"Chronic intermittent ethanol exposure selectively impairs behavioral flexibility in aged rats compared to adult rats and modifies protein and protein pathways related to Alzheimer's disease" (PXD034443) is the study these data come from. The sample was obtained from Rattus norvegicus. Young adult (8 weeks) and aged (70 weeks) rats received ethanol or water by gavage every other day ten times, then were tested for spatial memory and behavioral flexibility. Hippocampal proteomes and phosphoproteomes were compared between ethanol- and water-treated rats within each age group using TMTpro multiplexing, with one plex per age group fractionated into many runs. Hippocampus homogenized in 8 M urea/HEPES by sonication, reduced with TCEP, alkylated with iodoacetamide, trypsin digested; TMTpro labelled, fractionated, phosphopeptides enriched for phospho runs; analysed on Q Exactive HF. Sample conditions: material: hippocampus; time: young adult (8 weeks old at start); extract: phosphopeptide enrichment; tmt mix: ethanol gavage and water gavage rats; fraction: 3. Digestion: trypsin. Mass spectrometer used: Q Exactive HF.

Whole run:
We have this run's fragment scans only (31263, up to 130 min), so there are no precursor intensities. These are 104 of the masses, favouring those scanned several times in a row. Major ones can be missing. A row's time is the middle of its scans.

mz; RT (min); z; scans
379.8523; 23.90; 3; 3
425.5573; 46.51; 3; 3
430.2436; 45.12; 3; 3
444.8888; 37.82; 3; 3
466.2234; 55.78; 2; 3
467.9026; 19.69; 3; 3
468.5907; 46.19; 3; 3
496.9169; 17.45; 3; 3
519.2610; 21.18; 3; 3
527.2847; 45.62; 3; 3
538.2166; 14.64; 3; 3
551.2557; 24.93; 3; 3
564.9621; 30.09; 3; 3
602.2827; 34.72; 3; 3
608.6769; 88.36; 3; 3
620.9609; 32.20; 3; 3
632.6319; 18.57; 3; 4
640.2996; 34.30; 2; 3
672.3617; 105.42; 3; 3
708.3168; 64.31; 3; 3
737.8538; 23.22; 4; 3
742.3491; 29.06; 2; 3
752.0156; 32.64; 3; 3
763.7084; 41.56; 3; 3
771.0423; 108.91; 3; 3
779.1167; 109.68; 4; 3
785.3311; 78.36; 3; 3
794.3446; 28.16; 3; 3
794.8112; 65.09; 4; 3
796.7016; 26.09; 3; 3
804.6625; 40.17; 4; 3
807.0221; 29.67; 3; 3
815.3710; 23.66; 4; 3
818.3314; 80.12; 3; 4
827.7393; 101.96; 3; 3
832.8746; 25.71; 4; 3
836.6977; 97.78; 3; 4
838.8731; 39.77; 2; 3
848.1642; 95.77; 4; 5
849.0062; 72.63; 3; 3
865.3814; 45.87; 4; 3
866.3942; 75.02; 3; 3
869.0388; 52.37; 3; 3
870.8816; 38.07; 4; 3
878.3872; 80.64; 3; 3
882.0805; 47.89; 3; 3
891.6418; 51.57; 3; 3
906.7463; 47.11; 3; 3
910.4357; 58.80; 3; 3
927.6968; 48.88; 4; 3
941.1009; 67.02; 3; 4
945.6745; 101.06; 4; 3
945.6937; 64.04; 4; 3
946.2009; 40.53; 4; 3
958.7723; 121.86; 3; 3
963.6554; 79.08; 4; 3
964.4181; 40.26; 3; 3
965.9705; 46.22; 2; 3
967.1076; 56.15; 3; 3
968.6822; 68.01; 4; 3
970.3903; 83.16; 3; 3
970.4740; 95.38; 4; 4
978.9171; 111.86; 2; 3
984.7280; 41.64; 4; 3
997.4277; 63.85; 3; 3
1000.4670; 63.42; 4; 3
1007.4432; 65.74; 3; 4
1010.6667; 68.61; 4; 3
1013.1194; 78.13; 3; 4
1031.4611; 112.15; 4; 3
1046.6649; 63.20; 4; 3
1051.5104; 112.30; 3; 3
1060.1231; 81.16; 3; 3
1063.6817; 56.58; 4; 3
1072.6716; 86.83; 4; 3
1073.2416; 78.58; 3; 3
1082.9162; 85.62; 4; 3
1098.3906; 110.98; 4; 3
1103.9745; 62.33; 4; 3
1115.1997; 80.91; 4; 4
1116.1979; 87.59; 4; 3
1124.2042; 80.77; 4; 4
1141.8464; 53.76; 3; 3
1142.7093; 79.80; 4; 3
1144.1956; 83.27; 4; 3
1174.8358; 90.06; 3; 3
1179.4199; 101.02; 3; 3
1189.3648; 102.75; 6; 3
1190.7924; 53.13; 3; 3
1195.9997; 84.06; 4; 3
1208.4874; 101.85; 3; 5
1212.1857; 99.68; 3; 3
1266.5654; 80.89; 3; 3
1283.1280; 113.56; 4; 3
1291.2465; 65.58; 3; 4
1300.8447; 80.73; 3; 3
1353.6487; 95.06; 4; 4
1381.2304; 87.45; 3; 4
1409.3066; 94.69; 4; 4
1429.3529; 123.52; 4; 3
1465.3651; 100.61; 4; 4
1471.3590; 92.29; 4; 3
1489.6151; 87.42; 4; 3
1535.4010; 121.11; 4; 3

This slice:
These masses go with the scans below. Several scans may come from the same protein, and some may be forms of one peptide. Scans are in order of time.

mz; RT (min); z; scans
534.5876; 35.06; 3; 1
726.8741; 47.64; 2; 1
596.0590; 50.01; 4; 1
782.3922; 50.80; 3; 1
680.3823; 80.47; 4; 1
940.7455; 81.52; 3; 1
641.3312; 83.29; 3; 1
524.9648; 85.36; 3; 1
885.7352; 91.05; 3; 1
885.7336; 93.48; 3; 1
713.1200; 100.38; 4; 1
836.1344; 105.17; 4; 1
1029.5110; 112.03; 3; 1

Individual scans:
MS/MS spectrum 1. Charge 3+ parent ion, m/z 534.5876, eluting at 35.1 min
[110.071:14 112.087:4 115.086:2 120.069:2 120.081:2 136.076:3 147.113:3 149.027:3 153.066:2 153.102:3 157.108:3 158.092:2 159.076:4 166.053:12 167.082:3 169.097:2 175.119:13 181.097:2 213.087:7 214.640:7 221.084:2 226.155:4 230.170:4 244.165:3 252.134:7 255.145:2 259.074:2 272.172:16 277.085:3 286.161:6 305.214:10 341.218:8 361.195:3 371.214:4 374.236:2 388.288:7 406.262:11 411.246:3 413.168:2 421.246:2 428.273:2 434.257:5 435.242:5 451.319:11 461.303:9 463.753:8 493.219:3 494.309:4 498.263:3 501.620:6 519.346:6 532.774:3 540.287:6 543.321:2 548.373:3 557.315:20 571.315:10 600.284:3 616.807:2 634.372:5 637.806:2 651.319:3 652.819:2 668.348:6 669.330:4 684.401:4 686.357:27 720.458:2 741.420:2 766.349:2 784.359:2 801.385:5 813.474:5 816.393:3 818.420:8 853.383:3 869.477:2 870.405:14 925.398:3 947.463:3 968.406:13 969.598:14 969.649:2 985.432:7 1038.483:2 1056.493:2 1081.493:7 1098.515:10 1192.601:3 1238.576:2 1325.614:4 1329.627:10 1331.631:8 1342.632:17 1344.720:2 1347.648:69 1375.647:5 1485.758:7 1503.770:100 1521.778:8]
Match: [+304.2071]-TLDS[+79.9663]DEERPR [99%]
Protein: HIRA interacting protein 3 (Hirip3, E9PSX7)
Fragment ions:
m/z 112.087: R-NH3 immonium
m/z 157.108: y1-H2O
m/z 158.092: y1-NH3
m/z 175.119: y1
m/z 214.640: y3(2+)
m/z 255.145: y2-NH3
m/z 272.172: y2
m/z 305.214: whole tag
m/z 406.262: b1
m/z 411.246: y3-NH3
m/z 428.273: y3
m/z 493.219: y8-H3PO4(2+)
m/z 519.346: b2
m/z 540.287: y4-NH3
m/z 557.315: y4
m/z 616.807: b8-H3PO4(2+)
m/z 634.372: b3
m/z 668.348: y5-H2O
m/z 669.330: y5-NH3
m/z 686.357: y5
m/z 784.359: y6-NH3
m/z 818.420: b5-H3PO4
m/z 870.405: y7-H3PO4
m/z 947.463: b6-H3PO4
m/z 985.432: y8-H3PO4
m/z 1098.515: y9-H3PO4

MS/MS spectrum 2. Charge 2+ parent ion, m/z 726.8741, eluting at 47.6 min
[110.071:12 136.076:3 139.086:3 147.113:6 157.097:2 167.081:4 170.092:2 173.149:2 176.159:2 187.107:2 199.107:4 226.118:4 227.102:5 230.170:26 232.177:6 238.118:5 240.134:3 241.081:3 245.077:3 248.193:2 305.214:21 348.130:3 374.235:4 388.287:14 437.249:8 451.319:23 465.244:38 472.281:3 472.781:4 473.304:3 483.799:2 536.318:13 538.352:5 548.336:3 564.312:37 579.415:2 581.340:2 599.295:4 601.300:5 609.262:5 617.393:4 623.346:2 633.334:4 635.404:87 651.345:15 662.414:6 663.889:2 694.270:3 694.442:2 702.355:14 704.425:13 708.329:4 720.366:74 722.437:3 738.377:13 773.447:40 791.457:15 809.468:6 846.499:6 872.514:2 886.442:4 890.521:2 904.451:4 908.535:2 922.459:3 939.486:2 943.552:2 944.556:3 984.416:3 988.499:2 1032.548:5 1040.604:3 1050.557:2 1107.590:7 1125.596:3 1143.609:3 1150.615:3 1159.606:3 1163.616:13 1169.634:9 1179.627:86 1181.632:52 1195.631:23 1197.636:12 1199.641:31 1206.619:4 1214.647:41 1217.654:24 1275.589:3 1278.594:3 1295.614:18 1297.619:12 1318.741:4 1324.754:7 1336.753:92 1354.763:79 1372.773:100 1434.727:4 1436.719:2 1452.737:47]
Match: [+304.2071]-C[+57.0215]VSS[+79.9663]PSK[+304.2071] [99%]
Protein: Fibroblast growth factor 13 (Fgf13, Q9ERW3)
Fragment ions:
m/z 305.214: whole tag
m/z 437.249: a1
m/z 451.319: y1
m/z 465.244: b1
m/z 536.318: a2
m/z 538.352: y2
m/z 564.312: b2
m/z 617.393: y3-H2O
m/z 623.346: a3
m/z 633.334: b3-H2O
m/z 635.404: y3
m/z 651.345: b3
m/z 704.425: y4-H3PO4
m/z 720.366: b4-H3PO4
m/z 791.457: y5-H3PO4
m/z 890.521: y6-H3PO4
m/z 904.451: b6-H3PO4
m/z 984.416: b6-H2O
m/z 988.499: y6
m/z 1452.737: prec

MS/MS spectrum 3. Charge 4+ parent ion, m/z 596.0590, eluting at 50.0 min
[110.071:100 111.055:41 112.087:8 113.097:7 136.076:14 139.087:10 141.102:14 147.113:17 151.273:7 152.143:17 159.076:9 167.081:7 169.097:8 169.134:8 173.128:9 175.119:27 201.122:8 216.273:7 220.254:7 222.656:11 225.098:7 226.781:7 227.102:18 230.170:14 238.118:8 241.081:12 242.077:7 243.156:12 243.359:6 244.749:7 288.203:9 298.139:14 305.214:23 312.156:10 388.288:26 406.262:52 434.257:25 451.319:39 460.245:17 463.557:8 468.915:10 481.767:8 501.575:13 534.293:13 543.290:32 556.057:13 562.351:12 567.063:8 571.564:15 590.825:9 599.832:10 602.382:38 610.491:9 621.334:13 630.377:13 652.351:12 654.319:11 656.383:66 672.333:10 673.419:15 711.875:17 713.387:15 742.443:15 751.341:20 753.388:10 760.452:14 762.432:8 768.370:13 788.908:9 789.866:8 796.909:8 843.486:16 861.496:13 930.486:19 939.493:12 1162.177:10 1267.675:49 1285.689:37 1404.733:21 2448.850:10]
Match: [+304.2071]-TPVASTHS[+79.9663]ISSATTPDRIR [70%]; or [+304.2071]-TPVASTHSIS[+79.9663]SATTPDRIR [20%]
Protein: MAP/microtubule affinity-regulating kinase 3 (Mark3, Q8VHF0)
Fragment ions (best match):
m/z 110.071: H immonium
m/z 112.087: R-NH3 immonium
m/z 159.076: internal-AS
m/z 173.128: internal-IS-CO
m/z 175.119: y1
m/z 201.122: internal-IS
m/z 222.656: y3(2+)
m/z 288.203: y2
m/z 305.214: whole tag
m/z 406.262: b1
m/z 534.293: b8-H3PO4(2+)
m/z 543.290: y10-H2O(2+)
m/z 571.564: prec-H3PO4(4+)
m/z 599.832: y11-H2O(2+)
m/z 602.382: b3
m/z 656.383: y5
m/z 673.419: b4
m/z 711.875: y13-H3PO4(2+)
m/z 713.387: b12-H3PO4(2+)
m/z 742.443: b5-H2O
m/z 760.452: b5
m/z 843.486: b6-H2O
m/z 861.496: b6
m/z 939.493: y18-H3PO4(2+)
m/z 1285.689: y12-H3PO4

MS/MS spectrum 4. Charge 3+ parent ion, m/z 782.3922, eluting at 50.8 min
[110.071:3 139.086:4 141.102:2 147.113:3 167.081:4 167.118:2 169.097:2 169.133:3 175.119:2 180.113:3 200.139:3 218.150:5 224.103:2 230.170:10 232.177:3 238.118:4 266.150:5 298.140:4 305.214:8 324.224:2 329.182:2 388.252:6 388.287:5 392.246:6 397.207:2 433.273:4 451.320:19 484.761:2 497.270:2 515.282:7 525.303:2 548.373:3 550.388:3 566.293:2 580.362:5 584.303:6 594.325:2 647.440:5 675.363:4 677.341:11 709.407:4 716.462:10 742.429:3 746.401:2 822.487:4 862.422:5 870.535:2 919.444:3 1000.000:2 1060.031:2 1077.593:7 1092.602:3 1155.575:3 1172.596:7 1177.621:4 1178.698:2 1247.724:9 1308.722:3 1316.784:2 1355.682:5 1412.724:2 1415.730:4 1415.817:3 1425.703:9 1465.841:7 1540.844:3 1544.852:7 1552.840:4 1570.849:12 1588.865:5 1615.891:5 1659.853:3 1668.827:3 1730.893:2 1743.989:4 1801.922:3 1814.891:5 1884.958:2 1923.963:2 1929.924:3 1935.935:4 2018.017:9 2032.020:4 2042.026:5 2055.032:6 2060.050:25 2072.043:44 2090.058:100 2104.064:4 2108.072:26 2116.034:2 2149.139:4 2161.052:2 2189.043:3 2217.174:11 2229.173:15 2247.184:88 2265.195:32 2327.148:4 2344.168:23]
Match: [+304.2071]-QEDGQGPRPSS[+79.9663]IEEK[+304.2071] [60%]; or [+304.2071]-QEDGQGPRPS[+79.9663]SIEEK[+304.2071] [30%]
Protein: Caskin-1 (Caskin1, Q8VHK2)
Fragment ions (best match):
m/z 305.214: whole tag
m/z 433.273: b1
m/z 451.320: y1
m/z 580.362: y2
m/z 677.341: b3
m/z 709.407: y3
m/z 822.487: y4
m/z 862.422: b5
m/z 919.444: b6
m/z 1155.575: b8-NH3
m/z 1172.596: b8
m/z 1425.703: b11-H3PO4
m/z 1570.849: y12-H3PO4
m/z 1668.827: y12

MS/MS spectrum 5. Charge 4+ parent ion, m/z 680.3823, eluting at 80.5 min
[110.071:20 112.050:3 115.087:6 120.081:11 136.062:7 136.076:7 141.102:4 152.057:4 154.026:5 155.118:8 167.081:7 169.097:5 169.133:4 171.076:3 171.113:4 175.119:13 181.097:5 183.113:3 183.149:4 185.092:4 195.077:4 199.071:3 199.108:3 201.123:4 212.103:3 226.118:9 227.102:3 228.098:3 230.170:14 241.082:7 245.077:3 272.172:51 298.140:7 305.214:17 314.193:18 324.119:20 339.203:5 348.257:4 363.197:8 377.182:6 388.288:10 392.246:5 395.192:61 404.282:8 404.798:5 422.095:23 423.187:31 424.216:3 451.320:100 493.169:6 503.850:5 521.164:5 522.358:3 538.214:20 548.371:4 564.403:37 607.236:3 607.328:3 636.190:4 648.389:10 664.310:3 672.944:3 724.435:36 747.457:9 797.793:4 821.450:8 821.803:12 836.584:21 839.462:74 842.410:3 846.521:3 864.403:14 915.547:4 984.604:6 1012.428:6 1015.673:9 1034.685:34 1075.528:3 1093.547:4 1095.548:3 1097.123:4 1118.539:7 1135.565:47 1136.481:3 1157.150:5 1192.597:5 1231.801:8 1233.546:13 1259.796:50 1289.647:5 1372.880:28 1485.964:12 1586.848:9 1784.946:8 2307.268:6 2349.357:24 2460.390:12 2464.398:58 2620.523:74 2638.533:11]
Match: [+304.2071]-VK[+304.2071]PTPQLLPPTDRPMS[+79.9663]PR [99%]
Protein: Caskin-1 (Caskin1, Q8VHK2)
Fragment ions:
m/z 175.119: y1
m/z 272.172: y2
m/z 305.214: whole tag
m/z 339.203: internal-PQL
m/z 363.197: y6-H3PO4(2+)
m/z 404.282: b1
m/z 424.216: internal-PTPQ
m/z 836.584: b2
m/z 1034.685: b4
m/z 1135.565: y10-H3PO4
m/z 1136.481: y9
m/z 1231.801: a6
m/z 1233.546: y10
m/z 1259.796: b6
m/z 1372.880: b7
m/z 1485.964: b8
m/z 1586.848: y14-H3PO4
m/z 1784.946: y16-H3PO4
m/z 2349.357: b16-H3PO4

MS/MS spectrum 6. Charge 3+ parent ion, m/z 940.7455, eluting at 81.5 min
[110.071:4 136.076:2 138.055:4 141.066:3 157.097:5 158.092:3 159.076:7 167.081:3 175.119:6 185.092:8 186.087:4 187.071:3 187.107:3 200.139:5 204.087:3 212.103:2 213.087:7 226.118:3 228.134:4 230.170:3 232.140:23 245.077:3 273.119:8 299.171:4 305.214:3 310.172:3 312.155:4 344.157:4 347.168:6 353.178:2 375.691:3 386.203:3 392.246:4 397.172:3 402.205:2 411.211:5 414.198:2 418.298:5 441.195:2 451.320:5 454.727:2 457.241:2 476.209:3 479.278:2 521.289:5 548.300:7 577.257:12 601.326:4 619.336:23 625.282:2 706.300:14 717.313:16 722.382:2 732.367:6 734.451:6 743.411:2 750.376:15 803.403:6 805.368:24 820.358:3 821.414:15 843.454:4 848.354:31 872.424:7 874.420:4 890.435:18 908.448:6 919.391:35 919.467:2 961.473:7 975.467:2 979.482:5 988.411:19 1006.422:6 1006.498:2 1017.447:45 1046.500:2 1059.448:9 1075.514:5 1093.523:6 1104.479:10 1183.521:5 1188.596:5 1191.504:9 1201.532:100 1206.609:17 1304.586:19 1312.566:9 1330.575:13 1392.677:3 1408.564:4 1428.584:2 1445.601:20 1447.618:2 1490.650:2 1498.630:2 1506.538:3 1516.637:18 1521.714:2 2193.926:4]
Match: [+304.2071]-SSS[+79.9663]AMASANLADEPSPDVETEDGR [95%]; or [+304.2071]-SS[+79.9663]SAMASANLADEPSPDVETEDGR [5%]
Protein: Caskin-1 (Caskin1, Q8VHK2)
Fragment ions (best match):
m/z 141.066: internal-AS-H2O
m/z 157.097: internal-PS-CO
m/z 158.092: y1-NH3
m/z 159.076: internal-AS
m/z 167.081: internal-PS-H2O
m/z 175.119: y1
m/z 185.092: internal-PS
m/z 186.087: internal-AN
m/z 187.071: internal-AD
m/z 200.139: internal-NL-CO
m/z 213.087: internal-PD
m/z 228.134: internal-NL
m/z 232.140: y2
m/z 245.077: internal-DE
m/z 273.119: internal-SAN
m/z 299.171: internal-ANL
m/z 305.214: whole tag
m/z 312.155: internal-PDV
m/z 344.157: internal-ASAN
m/z 347.168: y3
m/z 386.203: internal-SANL
m/z 392.246: b1
m/z 397.172: internal-PSPD
m/z 414.198: internal-NLAD
m/z 441.195: internal-PDVE
m/z 476.209: y4
m/z 479.278: b2
m/z 548.300: b3-H3PO4
m/z 577.257: y5
m/z 619.336: b4-H3PO4
m/z 625.282: internal-PSPDVE
m/z 706.300: y6
m/z 717.313: b4
m/z 750.376: b5-H3PO4
m/z 805.368: y7
m/z 820.358: a5
m/z 821.414: b6-H3PO4
m/z 848.354: b5
m/z 908.448: b7-H3PO4
m/z 919.391: b6
m/z 979.482: b8-H3PO4
m/z 988.411: b7-H2O
m/z 1006.422: b7
m/z 1017.447: y9
m/z 1059.448: b8-H2O
m/z 1093.523: b9-H3PO4
m/z 1104.479: y10
m/z 1183.521: y11-H2O
m/z 1191.504: b9
m/z 1201.532: y11
m/z 1206.609: b10-H3PO4
m/z 1304.586: b10
m/z 1312.566: y12-H2O
m/z 1330.575: y12
m/z 1392.677: b12-H3PO4
m/z 1428.584: y13-NH3
m/z 1445.601: y13
m/z 1490.650: b12
m/z 1498.630: y14-H2O
m/z 1516.637: y14
m/z 1521.714: b13-H3PO4

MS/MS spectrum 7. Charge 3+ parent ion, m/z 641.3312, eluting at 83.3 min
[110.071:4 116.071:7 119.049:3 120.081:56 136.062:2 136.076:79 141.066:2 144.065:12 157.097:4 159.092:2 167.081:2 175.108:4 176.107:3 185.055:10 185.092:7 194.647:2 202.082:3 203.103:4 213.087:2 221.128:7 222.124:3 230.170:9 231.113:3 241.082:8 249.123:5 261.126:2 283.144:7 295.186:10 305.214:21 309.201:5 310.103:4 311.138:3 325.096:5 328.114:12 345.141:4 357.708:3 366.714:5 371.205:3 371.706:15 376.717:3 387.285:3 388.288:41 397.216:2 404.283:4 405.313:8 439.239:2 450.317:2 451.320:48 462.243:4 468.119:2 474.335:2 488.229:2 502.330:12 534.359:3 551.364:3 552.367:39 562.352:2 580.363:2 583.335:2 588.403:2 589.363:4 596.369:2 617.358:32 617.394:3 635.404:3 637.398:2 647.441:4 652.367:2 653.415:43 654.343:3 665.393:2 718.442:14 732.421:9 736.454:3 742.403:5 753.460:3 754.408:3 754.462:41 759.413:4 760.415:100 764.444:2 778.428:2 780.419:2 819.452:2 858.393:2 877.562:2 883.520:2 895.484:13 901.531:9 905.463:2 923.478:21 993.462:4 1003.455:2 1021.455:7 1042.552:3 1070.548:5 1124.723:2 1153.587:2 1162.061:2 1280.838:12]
Match: [+42.0106]-TDS[+79.9663]K[+304.2071]YFTTTK[+304.2071] [95%]; or [+42.0106]-T[+79.9663]DSK[+304.2071]YFTTTK[+304.2071] [5%]
Protein: AP-1 complex subunit beta-1 (Ap1b1, P52303)
Fragment ions (best match):
m/z 116.071: a1
m/z 120.081: F immonium
m/z 136.076: Y immonium
m/z 144.065: b1
m/z 175.108: internal-TT-CO
m/z 185.092: internal-TT-H2O
m/z 203.103: internal-TT
m/z 221.128: internal-FT-CO
m/z 231.113: internal-FT-H2O
m/z 241.082: b2-H2O
m/z 249.123: internal-FT
m/z 283.144: internal-YF-CO
m/z 305.214: whole tag
m/z 311.138: internal-YF
m/z 328.114: b3-H3PO4
m/z 451.320: y1
m/z 462.243: b5-H3PO4(2+)
m/z 534.359: y2-H2O
m/z 552.367: y2
m/z 596.369: internal-K[+304.2071]Y
m/z 635.404: y3-H2O
m/z 653.415: y3
m/z 736.454: y4-H2O
m/z 754.462: y4
m/z 760.415: b4-H3PO4
m/z 858.393: b4
m/z 883.520: y5-H2O
m/z 901.531: y5
m/z 923.478: b5-H3PO4
m/z 993.462: a5
m/z 1021.455: b5
m/z 1070.548: b6-H3PO4

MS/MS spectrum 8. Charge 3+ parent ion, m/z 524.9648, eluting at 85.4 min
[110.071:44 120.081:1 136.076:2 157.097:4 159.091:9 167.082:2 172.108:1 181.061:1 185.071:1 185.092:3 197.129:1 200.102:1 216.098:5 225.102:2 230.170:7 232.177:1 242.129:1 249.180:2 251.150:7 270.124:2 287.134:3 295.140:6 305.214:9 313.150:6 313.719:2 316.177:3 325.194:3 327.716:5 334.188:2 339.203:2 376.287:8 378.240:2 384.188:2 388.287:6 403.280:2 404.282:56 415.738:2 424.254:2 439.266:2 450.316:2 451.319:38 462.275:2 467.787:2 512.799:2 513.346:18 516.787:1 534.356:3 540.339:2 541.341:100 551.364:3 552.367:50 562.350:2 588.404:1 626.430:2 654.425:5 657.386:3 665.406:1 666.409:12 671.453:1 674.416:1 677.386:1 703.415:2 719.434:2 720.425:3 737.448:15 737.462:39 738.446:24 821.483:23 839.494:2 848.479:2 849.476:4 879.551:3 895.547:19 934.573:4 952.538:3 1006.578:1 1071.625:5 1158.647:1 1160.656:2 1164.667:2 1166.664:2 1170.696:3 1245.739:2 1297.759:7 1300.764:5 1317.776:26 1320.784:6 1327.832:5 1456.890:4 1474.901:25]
Match: [+304.2071]-VHLT[+79.9663]WTK[+304.2071] [99%]
Protein: Solute carrier family 12 member 5 (Slc12a5, Q63633)
Fragment ions:
m/z 110.071: H immonium
m/z 159.091: W immonium
m/z 251.150: internal-HL
m/z 305.214: whole tag
m/z 327.716: b3(2+)
m/z 376.287: a1
m/z 404.282: b1
m/z 451.319: y1
m/z 462.275: b5-H3PO4(2+)
m/z 467.787: y5-H3PO4(2+)
m/z 512.799: b6-H3PO4(2+)
m/z 513.346: a2
m/z 534.356: y2-H2O
m/z 541.341: b2
m/z 552.367: y2
m/z 626.430: a3
m/z 654.425: b3
m/z 737.462: b4-H3PO4
m/z 738.446: y3
m/z 821.483: y4-H3PO4
m/z 934.573: y5-H3PO4
m/z 1071.625: y6-H3PO4

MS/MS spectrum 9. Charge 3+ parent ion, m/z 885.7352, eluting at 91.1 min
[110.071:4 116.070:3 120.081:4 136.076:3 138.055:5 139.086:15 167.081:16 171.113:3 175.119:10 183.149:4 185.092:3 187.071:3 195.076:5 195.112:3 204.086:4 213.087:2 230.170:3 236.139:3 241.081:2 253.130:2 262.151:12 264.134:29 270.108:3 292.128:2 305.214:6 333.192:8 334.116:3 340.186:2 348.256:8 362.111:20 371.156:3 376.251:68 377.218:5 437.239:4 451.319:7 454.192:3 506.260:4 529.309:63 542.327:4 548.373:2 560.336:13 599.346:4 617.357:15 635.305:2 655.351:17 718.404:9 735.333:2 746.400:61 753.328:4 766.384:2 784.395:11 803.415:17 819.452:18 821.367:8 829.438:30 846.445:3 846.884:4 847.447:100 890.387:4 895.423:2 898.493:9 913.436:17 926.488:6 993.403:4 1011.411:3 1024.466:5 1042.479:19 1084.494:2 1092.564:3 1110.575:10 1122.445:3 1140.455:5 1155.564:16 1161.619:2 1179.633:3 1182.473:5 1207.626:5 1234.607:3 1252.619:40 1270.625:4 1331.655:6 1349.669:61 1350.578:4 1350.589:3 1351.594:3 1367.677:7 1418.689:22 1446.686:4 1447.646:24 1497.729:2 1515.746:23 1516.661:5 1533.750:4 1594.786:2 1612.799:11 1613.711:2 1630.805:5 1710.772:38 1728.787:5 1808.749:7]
Match: [+304.2071]-APSGETPPS[+79.9663]PPLEEEGS[+79.9663]PGLSR [85%]; or [+304.2071]-APSGET[+79.9663]PPSPPLEEEGS[+79.9663]PGLSR [10%]
Protein: Zinc finger protein 219 (Zfp219, A6KEF7)
Fragment ions (best match):
m/z 167.081: internal-PS-H2O
m/z 171.113: internal-GL
m/z 175.119: y1
m/z 185.092: internal-PS
m/z 187.071: internal-GE
m/z 195.112: internal-PP
m/z 262.151: y2
m/z 305.214: whole tag
m/z 340.186: internal-PLE
m/z 348.256: a1
m/z 362.111: internal-PPS[+79.9663]
m/z 371.156: internal-PSGE
m/z 376.251: b1
m/z 437.239: internal-PPLE
m/z 529.309: y5
m/z 542.327: b3-H2O
m/z 560.336: b3
m/z 599.346: b4-H2O
m/z 617.357: b4
m/z 655.351: y7-H3PO4
m/z 718.404: a5
m/z 746.400: b5
m/z 753.328: y7
m/z 784.395: y8-H3PO4
m/z 819.452: a6
m/z 829.438: b6-H2O
m/z 847.447: b6
m/z 913.436: y9-H3PO4
m/z 926.488: b7-H2O
m/z 993.403: y9-H2O
m/z 1011.411: y9
m/z 1042.479: y10-H3PO4
m/z 1110.575: b9-H3PO4
m/z 1122.445: y10-H2O
m/z 1140.455: y10
m/z 1155.564: y11-H3PO4
m/z 1207.626: b10-H3PO4
m/z 1252.619: y12-H3PO4
m/z 1349.669: y13-H3PO4
m/z 1350.589: y12
m/z 1351.594: y12 13C
m/z 1447.646: y13
m/z 1497.729: b12-H2O
m/z 1515.746: b12
m/z 1516.661: y14-H3PO4
m/z 1613.711: y15-H3PO4
m/z 1710.772: y16-H3PO4
m/z 1808.749: y16

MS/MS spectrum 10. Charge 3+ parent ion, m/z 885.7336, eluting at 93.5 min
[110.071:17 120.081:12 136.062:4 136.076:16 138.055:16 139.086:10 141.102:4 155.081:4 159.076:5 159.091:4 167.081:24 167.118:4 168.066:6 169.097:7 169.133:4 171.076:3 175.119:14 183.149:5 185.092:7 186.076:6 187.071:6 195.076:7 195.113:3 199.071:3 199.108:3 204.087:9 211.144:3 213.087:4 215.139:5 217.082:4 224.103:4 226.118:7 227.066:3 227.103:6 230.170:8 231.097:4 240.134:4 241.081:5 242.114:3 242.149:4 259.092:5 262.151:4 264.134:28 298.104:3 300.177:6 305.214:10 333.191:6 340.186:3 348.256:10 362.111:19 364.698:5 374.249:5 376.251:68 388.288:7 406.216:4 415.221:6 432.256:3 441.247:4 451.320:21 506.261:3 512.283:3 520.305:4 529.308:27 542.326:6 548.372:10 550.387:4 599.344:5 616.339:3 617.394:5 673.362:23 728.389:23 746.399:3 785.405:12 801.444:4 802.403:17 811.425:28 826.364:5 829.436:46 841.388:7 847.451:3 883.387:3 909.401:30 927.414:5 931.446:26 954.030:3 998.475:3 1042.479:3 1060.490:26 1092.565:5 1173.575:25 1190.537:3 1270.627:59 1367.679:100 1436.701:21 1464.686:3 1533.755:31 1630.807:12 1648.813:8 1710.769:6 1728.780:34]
The same precursor as scan 9, but 2 min later. A modification may sit on another residue here, which would move the fragments between the two sites. The peaks in common include scan 9's b1, y1, y2 and y5.
Match: [+304.2071]-APS[+79.9663]GETPPS[+79.9663]PPLEEEGSPGLSR [99%]
Protein: Zinc finger protein 219 (Zfp219, A6KEF7)
Fragment ions:
m/z 155.081: internal-PG
m/z 159.076: internal-GE-CO
m/z 167.081: internal-SP-H2O
m/z 167.118: internal-PP-CO
m/z 175.119: y1
m/z 183.149: internal-PL-CO
m/z 185.092: internal-SP
m/z 187.071: internal-GE
m/z 195.113: internal-PP
m/z 199.108: internal-TP
m/z 211.144: internal-PL
m/z 213.087: internal-ET-H2O
m/z 224.103: internal-GSP-H2O
m/z 231.097: internal-ET
m/z 241.081: internal-EE-H2O
m/z 242.114: internal-GSP
m/z 259.092: internal-EE
m/z 262.151: y2
m/z 305.214: whole tag
m/z 340.186: internal-PLE
m/z 348.256: a1
m/z 362.111: internal-PPS[+79.9663]
m/z 376.251: b1
m/z 432.256: y4
m/z 512.283: y5-NH3
m/z 529.308: y5
m/z 542.326: b3-H3PO4
m/z 599.344: b4-H3PO4
m/z 616.339: y6
m/z 673.362: y7
m/z 728.389: b5-H3PO4
m/z 802.403: y8
m/z 826.364: b5
m/z 829.436: b6-H3PO4
m/z 909.401: b6-H2O
m/z 927.414: b6
m/z 931.446: y9
m/z 1042.479: y10-H2O
m/z 1060.490: y10
m/z 1173.575: y11
m/z 1190.537: b9-H3PO4
m/z 1270.627: y12
m/z 1367.679: y13
m/z 1436.701: y14-H3PO4
m/z 1533.755: y15-H3PO4
m/z 1630.807: y16-H3PO4
m/z 1710.769: y16-H2O
m/z 1728.780: y16

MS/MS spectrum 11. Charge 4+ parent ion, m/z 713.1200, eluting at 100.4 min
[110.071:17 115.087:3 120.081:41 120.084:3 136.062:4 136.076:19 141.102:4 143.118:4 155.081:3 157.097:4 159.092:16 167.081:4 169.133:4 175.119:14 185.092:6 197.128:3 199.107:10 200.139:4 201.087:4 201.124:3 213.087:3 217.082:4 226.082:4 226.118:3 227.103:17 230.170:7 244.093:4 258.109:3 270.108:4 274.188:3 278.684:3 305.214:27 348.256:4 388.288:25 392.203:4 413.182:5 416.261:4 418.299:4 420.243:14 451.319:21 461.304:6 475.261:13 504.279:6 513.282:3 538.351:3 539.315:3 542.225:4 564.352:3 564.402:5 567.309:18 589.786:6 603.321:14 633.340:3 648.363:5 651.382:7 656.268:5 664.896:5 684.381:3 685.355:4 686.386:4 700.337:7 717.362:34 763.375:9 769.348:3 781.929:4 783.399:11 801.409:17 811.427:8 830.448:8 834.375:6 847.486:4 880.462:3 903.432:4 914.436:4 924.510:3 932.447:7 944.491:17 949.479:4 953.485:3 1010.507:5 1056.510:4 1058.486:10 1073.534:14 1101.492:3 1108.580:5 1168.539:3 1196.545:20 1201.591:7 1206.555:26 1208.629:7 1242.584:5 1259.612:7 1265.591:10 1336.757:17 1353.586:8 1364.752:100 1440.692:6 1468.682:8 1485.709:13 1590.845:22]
Match: [+304.2071]-DFFSMK[+304.2071]PEWENLNQSNVR [99%]
Protein: Solute carrier family 12 member 5 (Slc12a5, Q63633)
Fragment ions:
m/z 120.081: F immonium
m/z 159.092: W immonium
m/z 175.119: y1
m/z 199.107: internal-PE-CO
m/z 226.082: internal-EN-H2O
m/z 227.103: internal-PE
m/z 244.093: internal-EN
m/z 274.188: y2
m/z 305.214: whole tag
m/z 413.182: internal-PEW
m/z 420.243: b1
m/z 475.261: y4
m/z 539.315: a2
m/z 542.225: internal-PEWE
m/z 564.352: internal-MK[+304.2071]
m/z 567.309: b2
m/z 603.321: y5
m/z 651.382: internal-SMK[+304.2071]
m/z 656.268: internal-PEWEN
m/z 686.386: a3
m/z 700.337: y6-NH3
m/z 717.362: y6
m/z 769.348: internal-PEWENL
m/z 783.399: b4-H2O
m/z 801.409: b4
m/z 830.448: y7
m/z 914.436: b5-H2O
m/z 932.447: b5
m/z 944.491: y8
m/z 953.485: b10(2+)
m/z 1010.507: b11(2+)
m/z 1056.510: y9-NH3
m/z 1073.534: y9
m/z 1242.584: y10-NH3
m/z 1259.612: y10
m/z 1336.757: a6
m/z 1364.752: b6
m/z 1468.682: y12-NH3
m/z 1485.709: y12
m/z 1590.845: b8

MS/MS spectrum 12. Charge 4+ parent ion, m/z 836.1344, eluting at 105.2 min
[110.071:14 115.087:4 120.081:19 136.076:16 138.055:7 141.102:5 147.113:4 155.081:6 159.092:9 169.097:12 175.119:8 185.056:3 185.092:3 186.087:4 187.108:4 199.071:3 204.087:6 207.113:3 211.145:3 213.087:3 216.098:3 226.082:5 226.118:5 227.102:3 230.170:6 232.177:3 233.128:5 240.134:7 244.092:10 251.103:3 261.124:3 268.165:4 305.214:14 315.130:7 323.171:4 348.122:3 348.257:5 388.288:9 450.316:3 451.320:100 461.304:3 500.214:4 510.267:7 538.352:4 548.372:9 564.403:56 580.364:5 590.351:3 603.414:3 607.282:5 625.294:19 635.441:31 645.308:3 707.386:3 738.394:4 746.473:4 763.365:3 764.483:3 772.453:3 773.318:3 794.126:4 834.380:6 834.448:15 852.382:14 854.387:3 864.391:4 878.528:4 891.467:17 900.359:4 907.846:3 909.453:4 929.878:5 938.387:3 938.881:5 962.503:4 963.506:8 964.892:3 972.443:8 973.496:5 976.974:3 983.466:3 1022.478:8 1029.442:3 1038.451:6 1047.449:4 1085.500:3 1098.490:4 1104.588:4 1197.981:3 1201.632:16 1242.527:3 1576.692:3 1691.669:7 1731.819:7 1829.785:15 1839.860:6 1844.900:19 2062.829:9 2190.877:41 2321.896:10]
Match: [+304.2071]-YAAS[+79.9663]DS[+79.9663]EPERDELLVPAAAGPYATVQR with an M+1 precursor [30%]; or [+304.2071]-Y[+79.9663]AAS[+79.9663]DSEPERDELLVPAAAGPYATVQR with an M+1 precursor [25%]; or [+304.2071]-Y[+79.9663]AASDS[+79.9663]EPERDELLVPAAAGPYATVQR with an M+1 precursor [5%]
Protein: Caskin-1 (Caskin1, Q8VHK2), if the peptide is right
Fragment ions (best match):
m/z 136.076: Y immonium
m/z 175.119: y1
m/z 305.214: whole tag
m/z 834.448: y7
m/z 891.467: y8
m/z 907.846: b12(2+)
m/z 962.503: y9
m/z 963.506: y9 13C
m/z 1104.588: y11
m/z 1201.632: y12
m/z 1829.785: b13-H3PO4

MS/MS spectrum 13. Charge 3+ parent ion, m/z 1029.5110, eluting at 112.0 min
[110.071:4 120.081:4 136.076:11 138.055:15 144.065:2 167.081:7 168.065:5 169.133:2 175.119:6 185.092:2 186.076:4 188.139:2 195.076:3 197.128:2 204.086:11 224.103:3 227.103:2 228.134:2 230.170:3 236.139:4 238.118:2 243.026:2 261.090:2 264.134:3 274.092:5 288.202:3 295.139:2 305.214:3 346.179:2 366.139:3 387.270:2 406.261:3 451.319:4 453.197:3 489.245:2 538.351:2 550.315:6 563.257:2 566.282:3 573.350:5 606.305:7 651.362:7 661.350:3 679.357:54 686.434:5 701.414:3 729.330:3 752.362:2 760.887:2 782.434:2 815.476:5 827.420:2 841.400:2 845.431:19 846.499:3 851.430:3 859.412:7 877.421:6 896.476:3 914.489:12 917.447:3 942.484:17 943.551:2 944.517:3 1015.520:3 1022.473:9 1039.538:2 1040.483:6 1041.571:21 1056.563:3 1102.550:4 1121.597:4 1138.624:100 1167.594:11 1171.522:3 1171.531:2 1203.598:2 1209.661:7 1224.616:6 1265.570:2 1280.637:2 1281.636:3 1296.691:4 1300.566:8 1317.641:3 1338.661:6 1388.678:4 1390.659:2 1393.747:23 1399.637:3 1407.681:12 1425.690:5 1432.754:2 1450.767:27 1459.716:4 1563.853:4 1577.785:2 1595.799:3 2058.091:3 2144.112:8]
Match: [+304.2071]-TGSEPS[+79.9663]PPQGGGSLGPSAPPEEIWVLR [99%]
Protein: Caskin-1 (Caskin1, Q8VHK2)
Fragment ions:
m/z 167.081: internal-PS-H2O
m/z 175.119: y1
m/z 185.092: internal-PS
m/z 227.103: internal-EP
m/z 288.202: y2
m/z 305.214: whole tag
m/z 387.270: y3
m/z 406.261: b1
m/z 453.197: internal-PPEE
m/z 550.315: b3
m/z 566.282: internal-PPEEI
m/z 573.350: y4
m/z 651.362: a4
m/z 661.350: b4-H2O
m/z 679.357: b4
m/z 686.434: y5
m/z 752.362: internal-PPEEIW
m/z 782.434: y14(2+)
m/z 815.476: y6
m/z 845.431: b6-H3PO4
m/z 942.484: b7-H3PO4
m/z 944.517: y7
m/z 1015.520: y20-NH3(2+)
m/z 1039.538: b8-H3PO4
m/z 1041.571: y8
m/z 1121.597: y9-NH3
m/z 1138.624: y9
m/z 1167.594: b9-H3PO4
m/z 1209.661: y10
m/z 1224.616: b10-H3PO4
m/z 1265.570: b9
m/z 1281.636: b11-H3PO4
m/z 1296.691: y11
m/z 1338.661: b12-H3PO4
m/z 1393.747: y12
m/z 1425.690: b13-H3PO4
m/z 1432.754: y13-H2O
m/z 1450.767: y13
m/z 1563.853: y14
m/z 1595.799: b15-H3PO4
m/z 2144.112: y21

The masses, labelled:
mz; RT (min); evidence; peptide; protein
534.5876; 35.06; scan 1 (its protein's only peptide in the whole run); [+304.2071]-TLDS[+79.9663]DEERPR; Hirip3 (rests on one peptide)
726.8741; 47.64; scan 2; [+304.2071]-C[+57.0215]VSS[+79.9663]PSK[+304.2071]; Fgf13
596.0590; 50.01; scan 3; [+304.2071]-TPVASTHS[+79.9663]ISSATTPDRIR (site uncertain); Mark3
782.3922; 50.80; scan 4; [+304.2071]-QEDGQGPRPSS[+79.9663]IEEK[+304.2071] (site uncertain); Caskin1
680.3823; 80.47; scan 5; [+304.2071]-VK[+304.2071]PTPQLLPPTDRPMS[+79.9663]PR; Caskin1
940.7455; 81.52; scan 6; [+304.2071]-SSS[+79.9663]AMASANLADEPSPDVETEDGR (site uncertain); Caskin1
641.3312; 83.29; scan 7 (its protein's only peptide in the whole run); [+42.0106]-TDS[+79.9663]K[+304.2071]YFTTTK[+304.2071] (site uncertain); Ap1b1 (rests on one peptide)
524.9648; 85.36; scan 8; [+304.2071]-VHLT[+79.9663]WTK[+304.2071]; Slc12a5
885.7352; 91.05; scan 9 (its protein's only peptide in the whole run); [+304.2071]-APSGETPPS[+79.9663]PPLEEEGS[+79.9663]PGLSR (site uncertain); Zfp219 (rests on one peptide)
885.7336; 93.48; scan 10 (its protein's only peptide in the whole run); [+304.2071]-APS[+79.9663]GETPPS[+79.9663]PPLEEEGSPGLSR; Zfp219 (rests on one peptide)
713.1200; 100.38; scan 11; [+304.2071]-DFFSMK[+304.2071]PEWENLNQSNVR; Slc12a5
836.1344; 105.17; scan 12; [+304.2071]-YAAS[+79.9663]DS[+79.9663]EPERDELLVPAAAGPYATVQR with an M+1 precursor (only a guess); Caskin1, if the peptide is right
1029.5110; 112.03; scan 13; [+304.2071]-TGSEPS[+79.9663]PPQGGGSLGPSAPPEEIWVLR; Caskin1

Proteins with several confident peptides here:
- Scans 4, 5, 6 and 13: 4 peptides of Caskin-1 (Caskin1, Q8VHK2). These scans cover residues 353-379, 805-822, 954-977 and 1391-1405 of its 1430 residues. Scan 12 may belong here too.
- Scans 8 and 11: 2 peptides of Solute carrier family 12 member 5 (Slc12a5, Q63633). These scans cover residues 1027-1033 and 1054-1071 of its 1139 residues.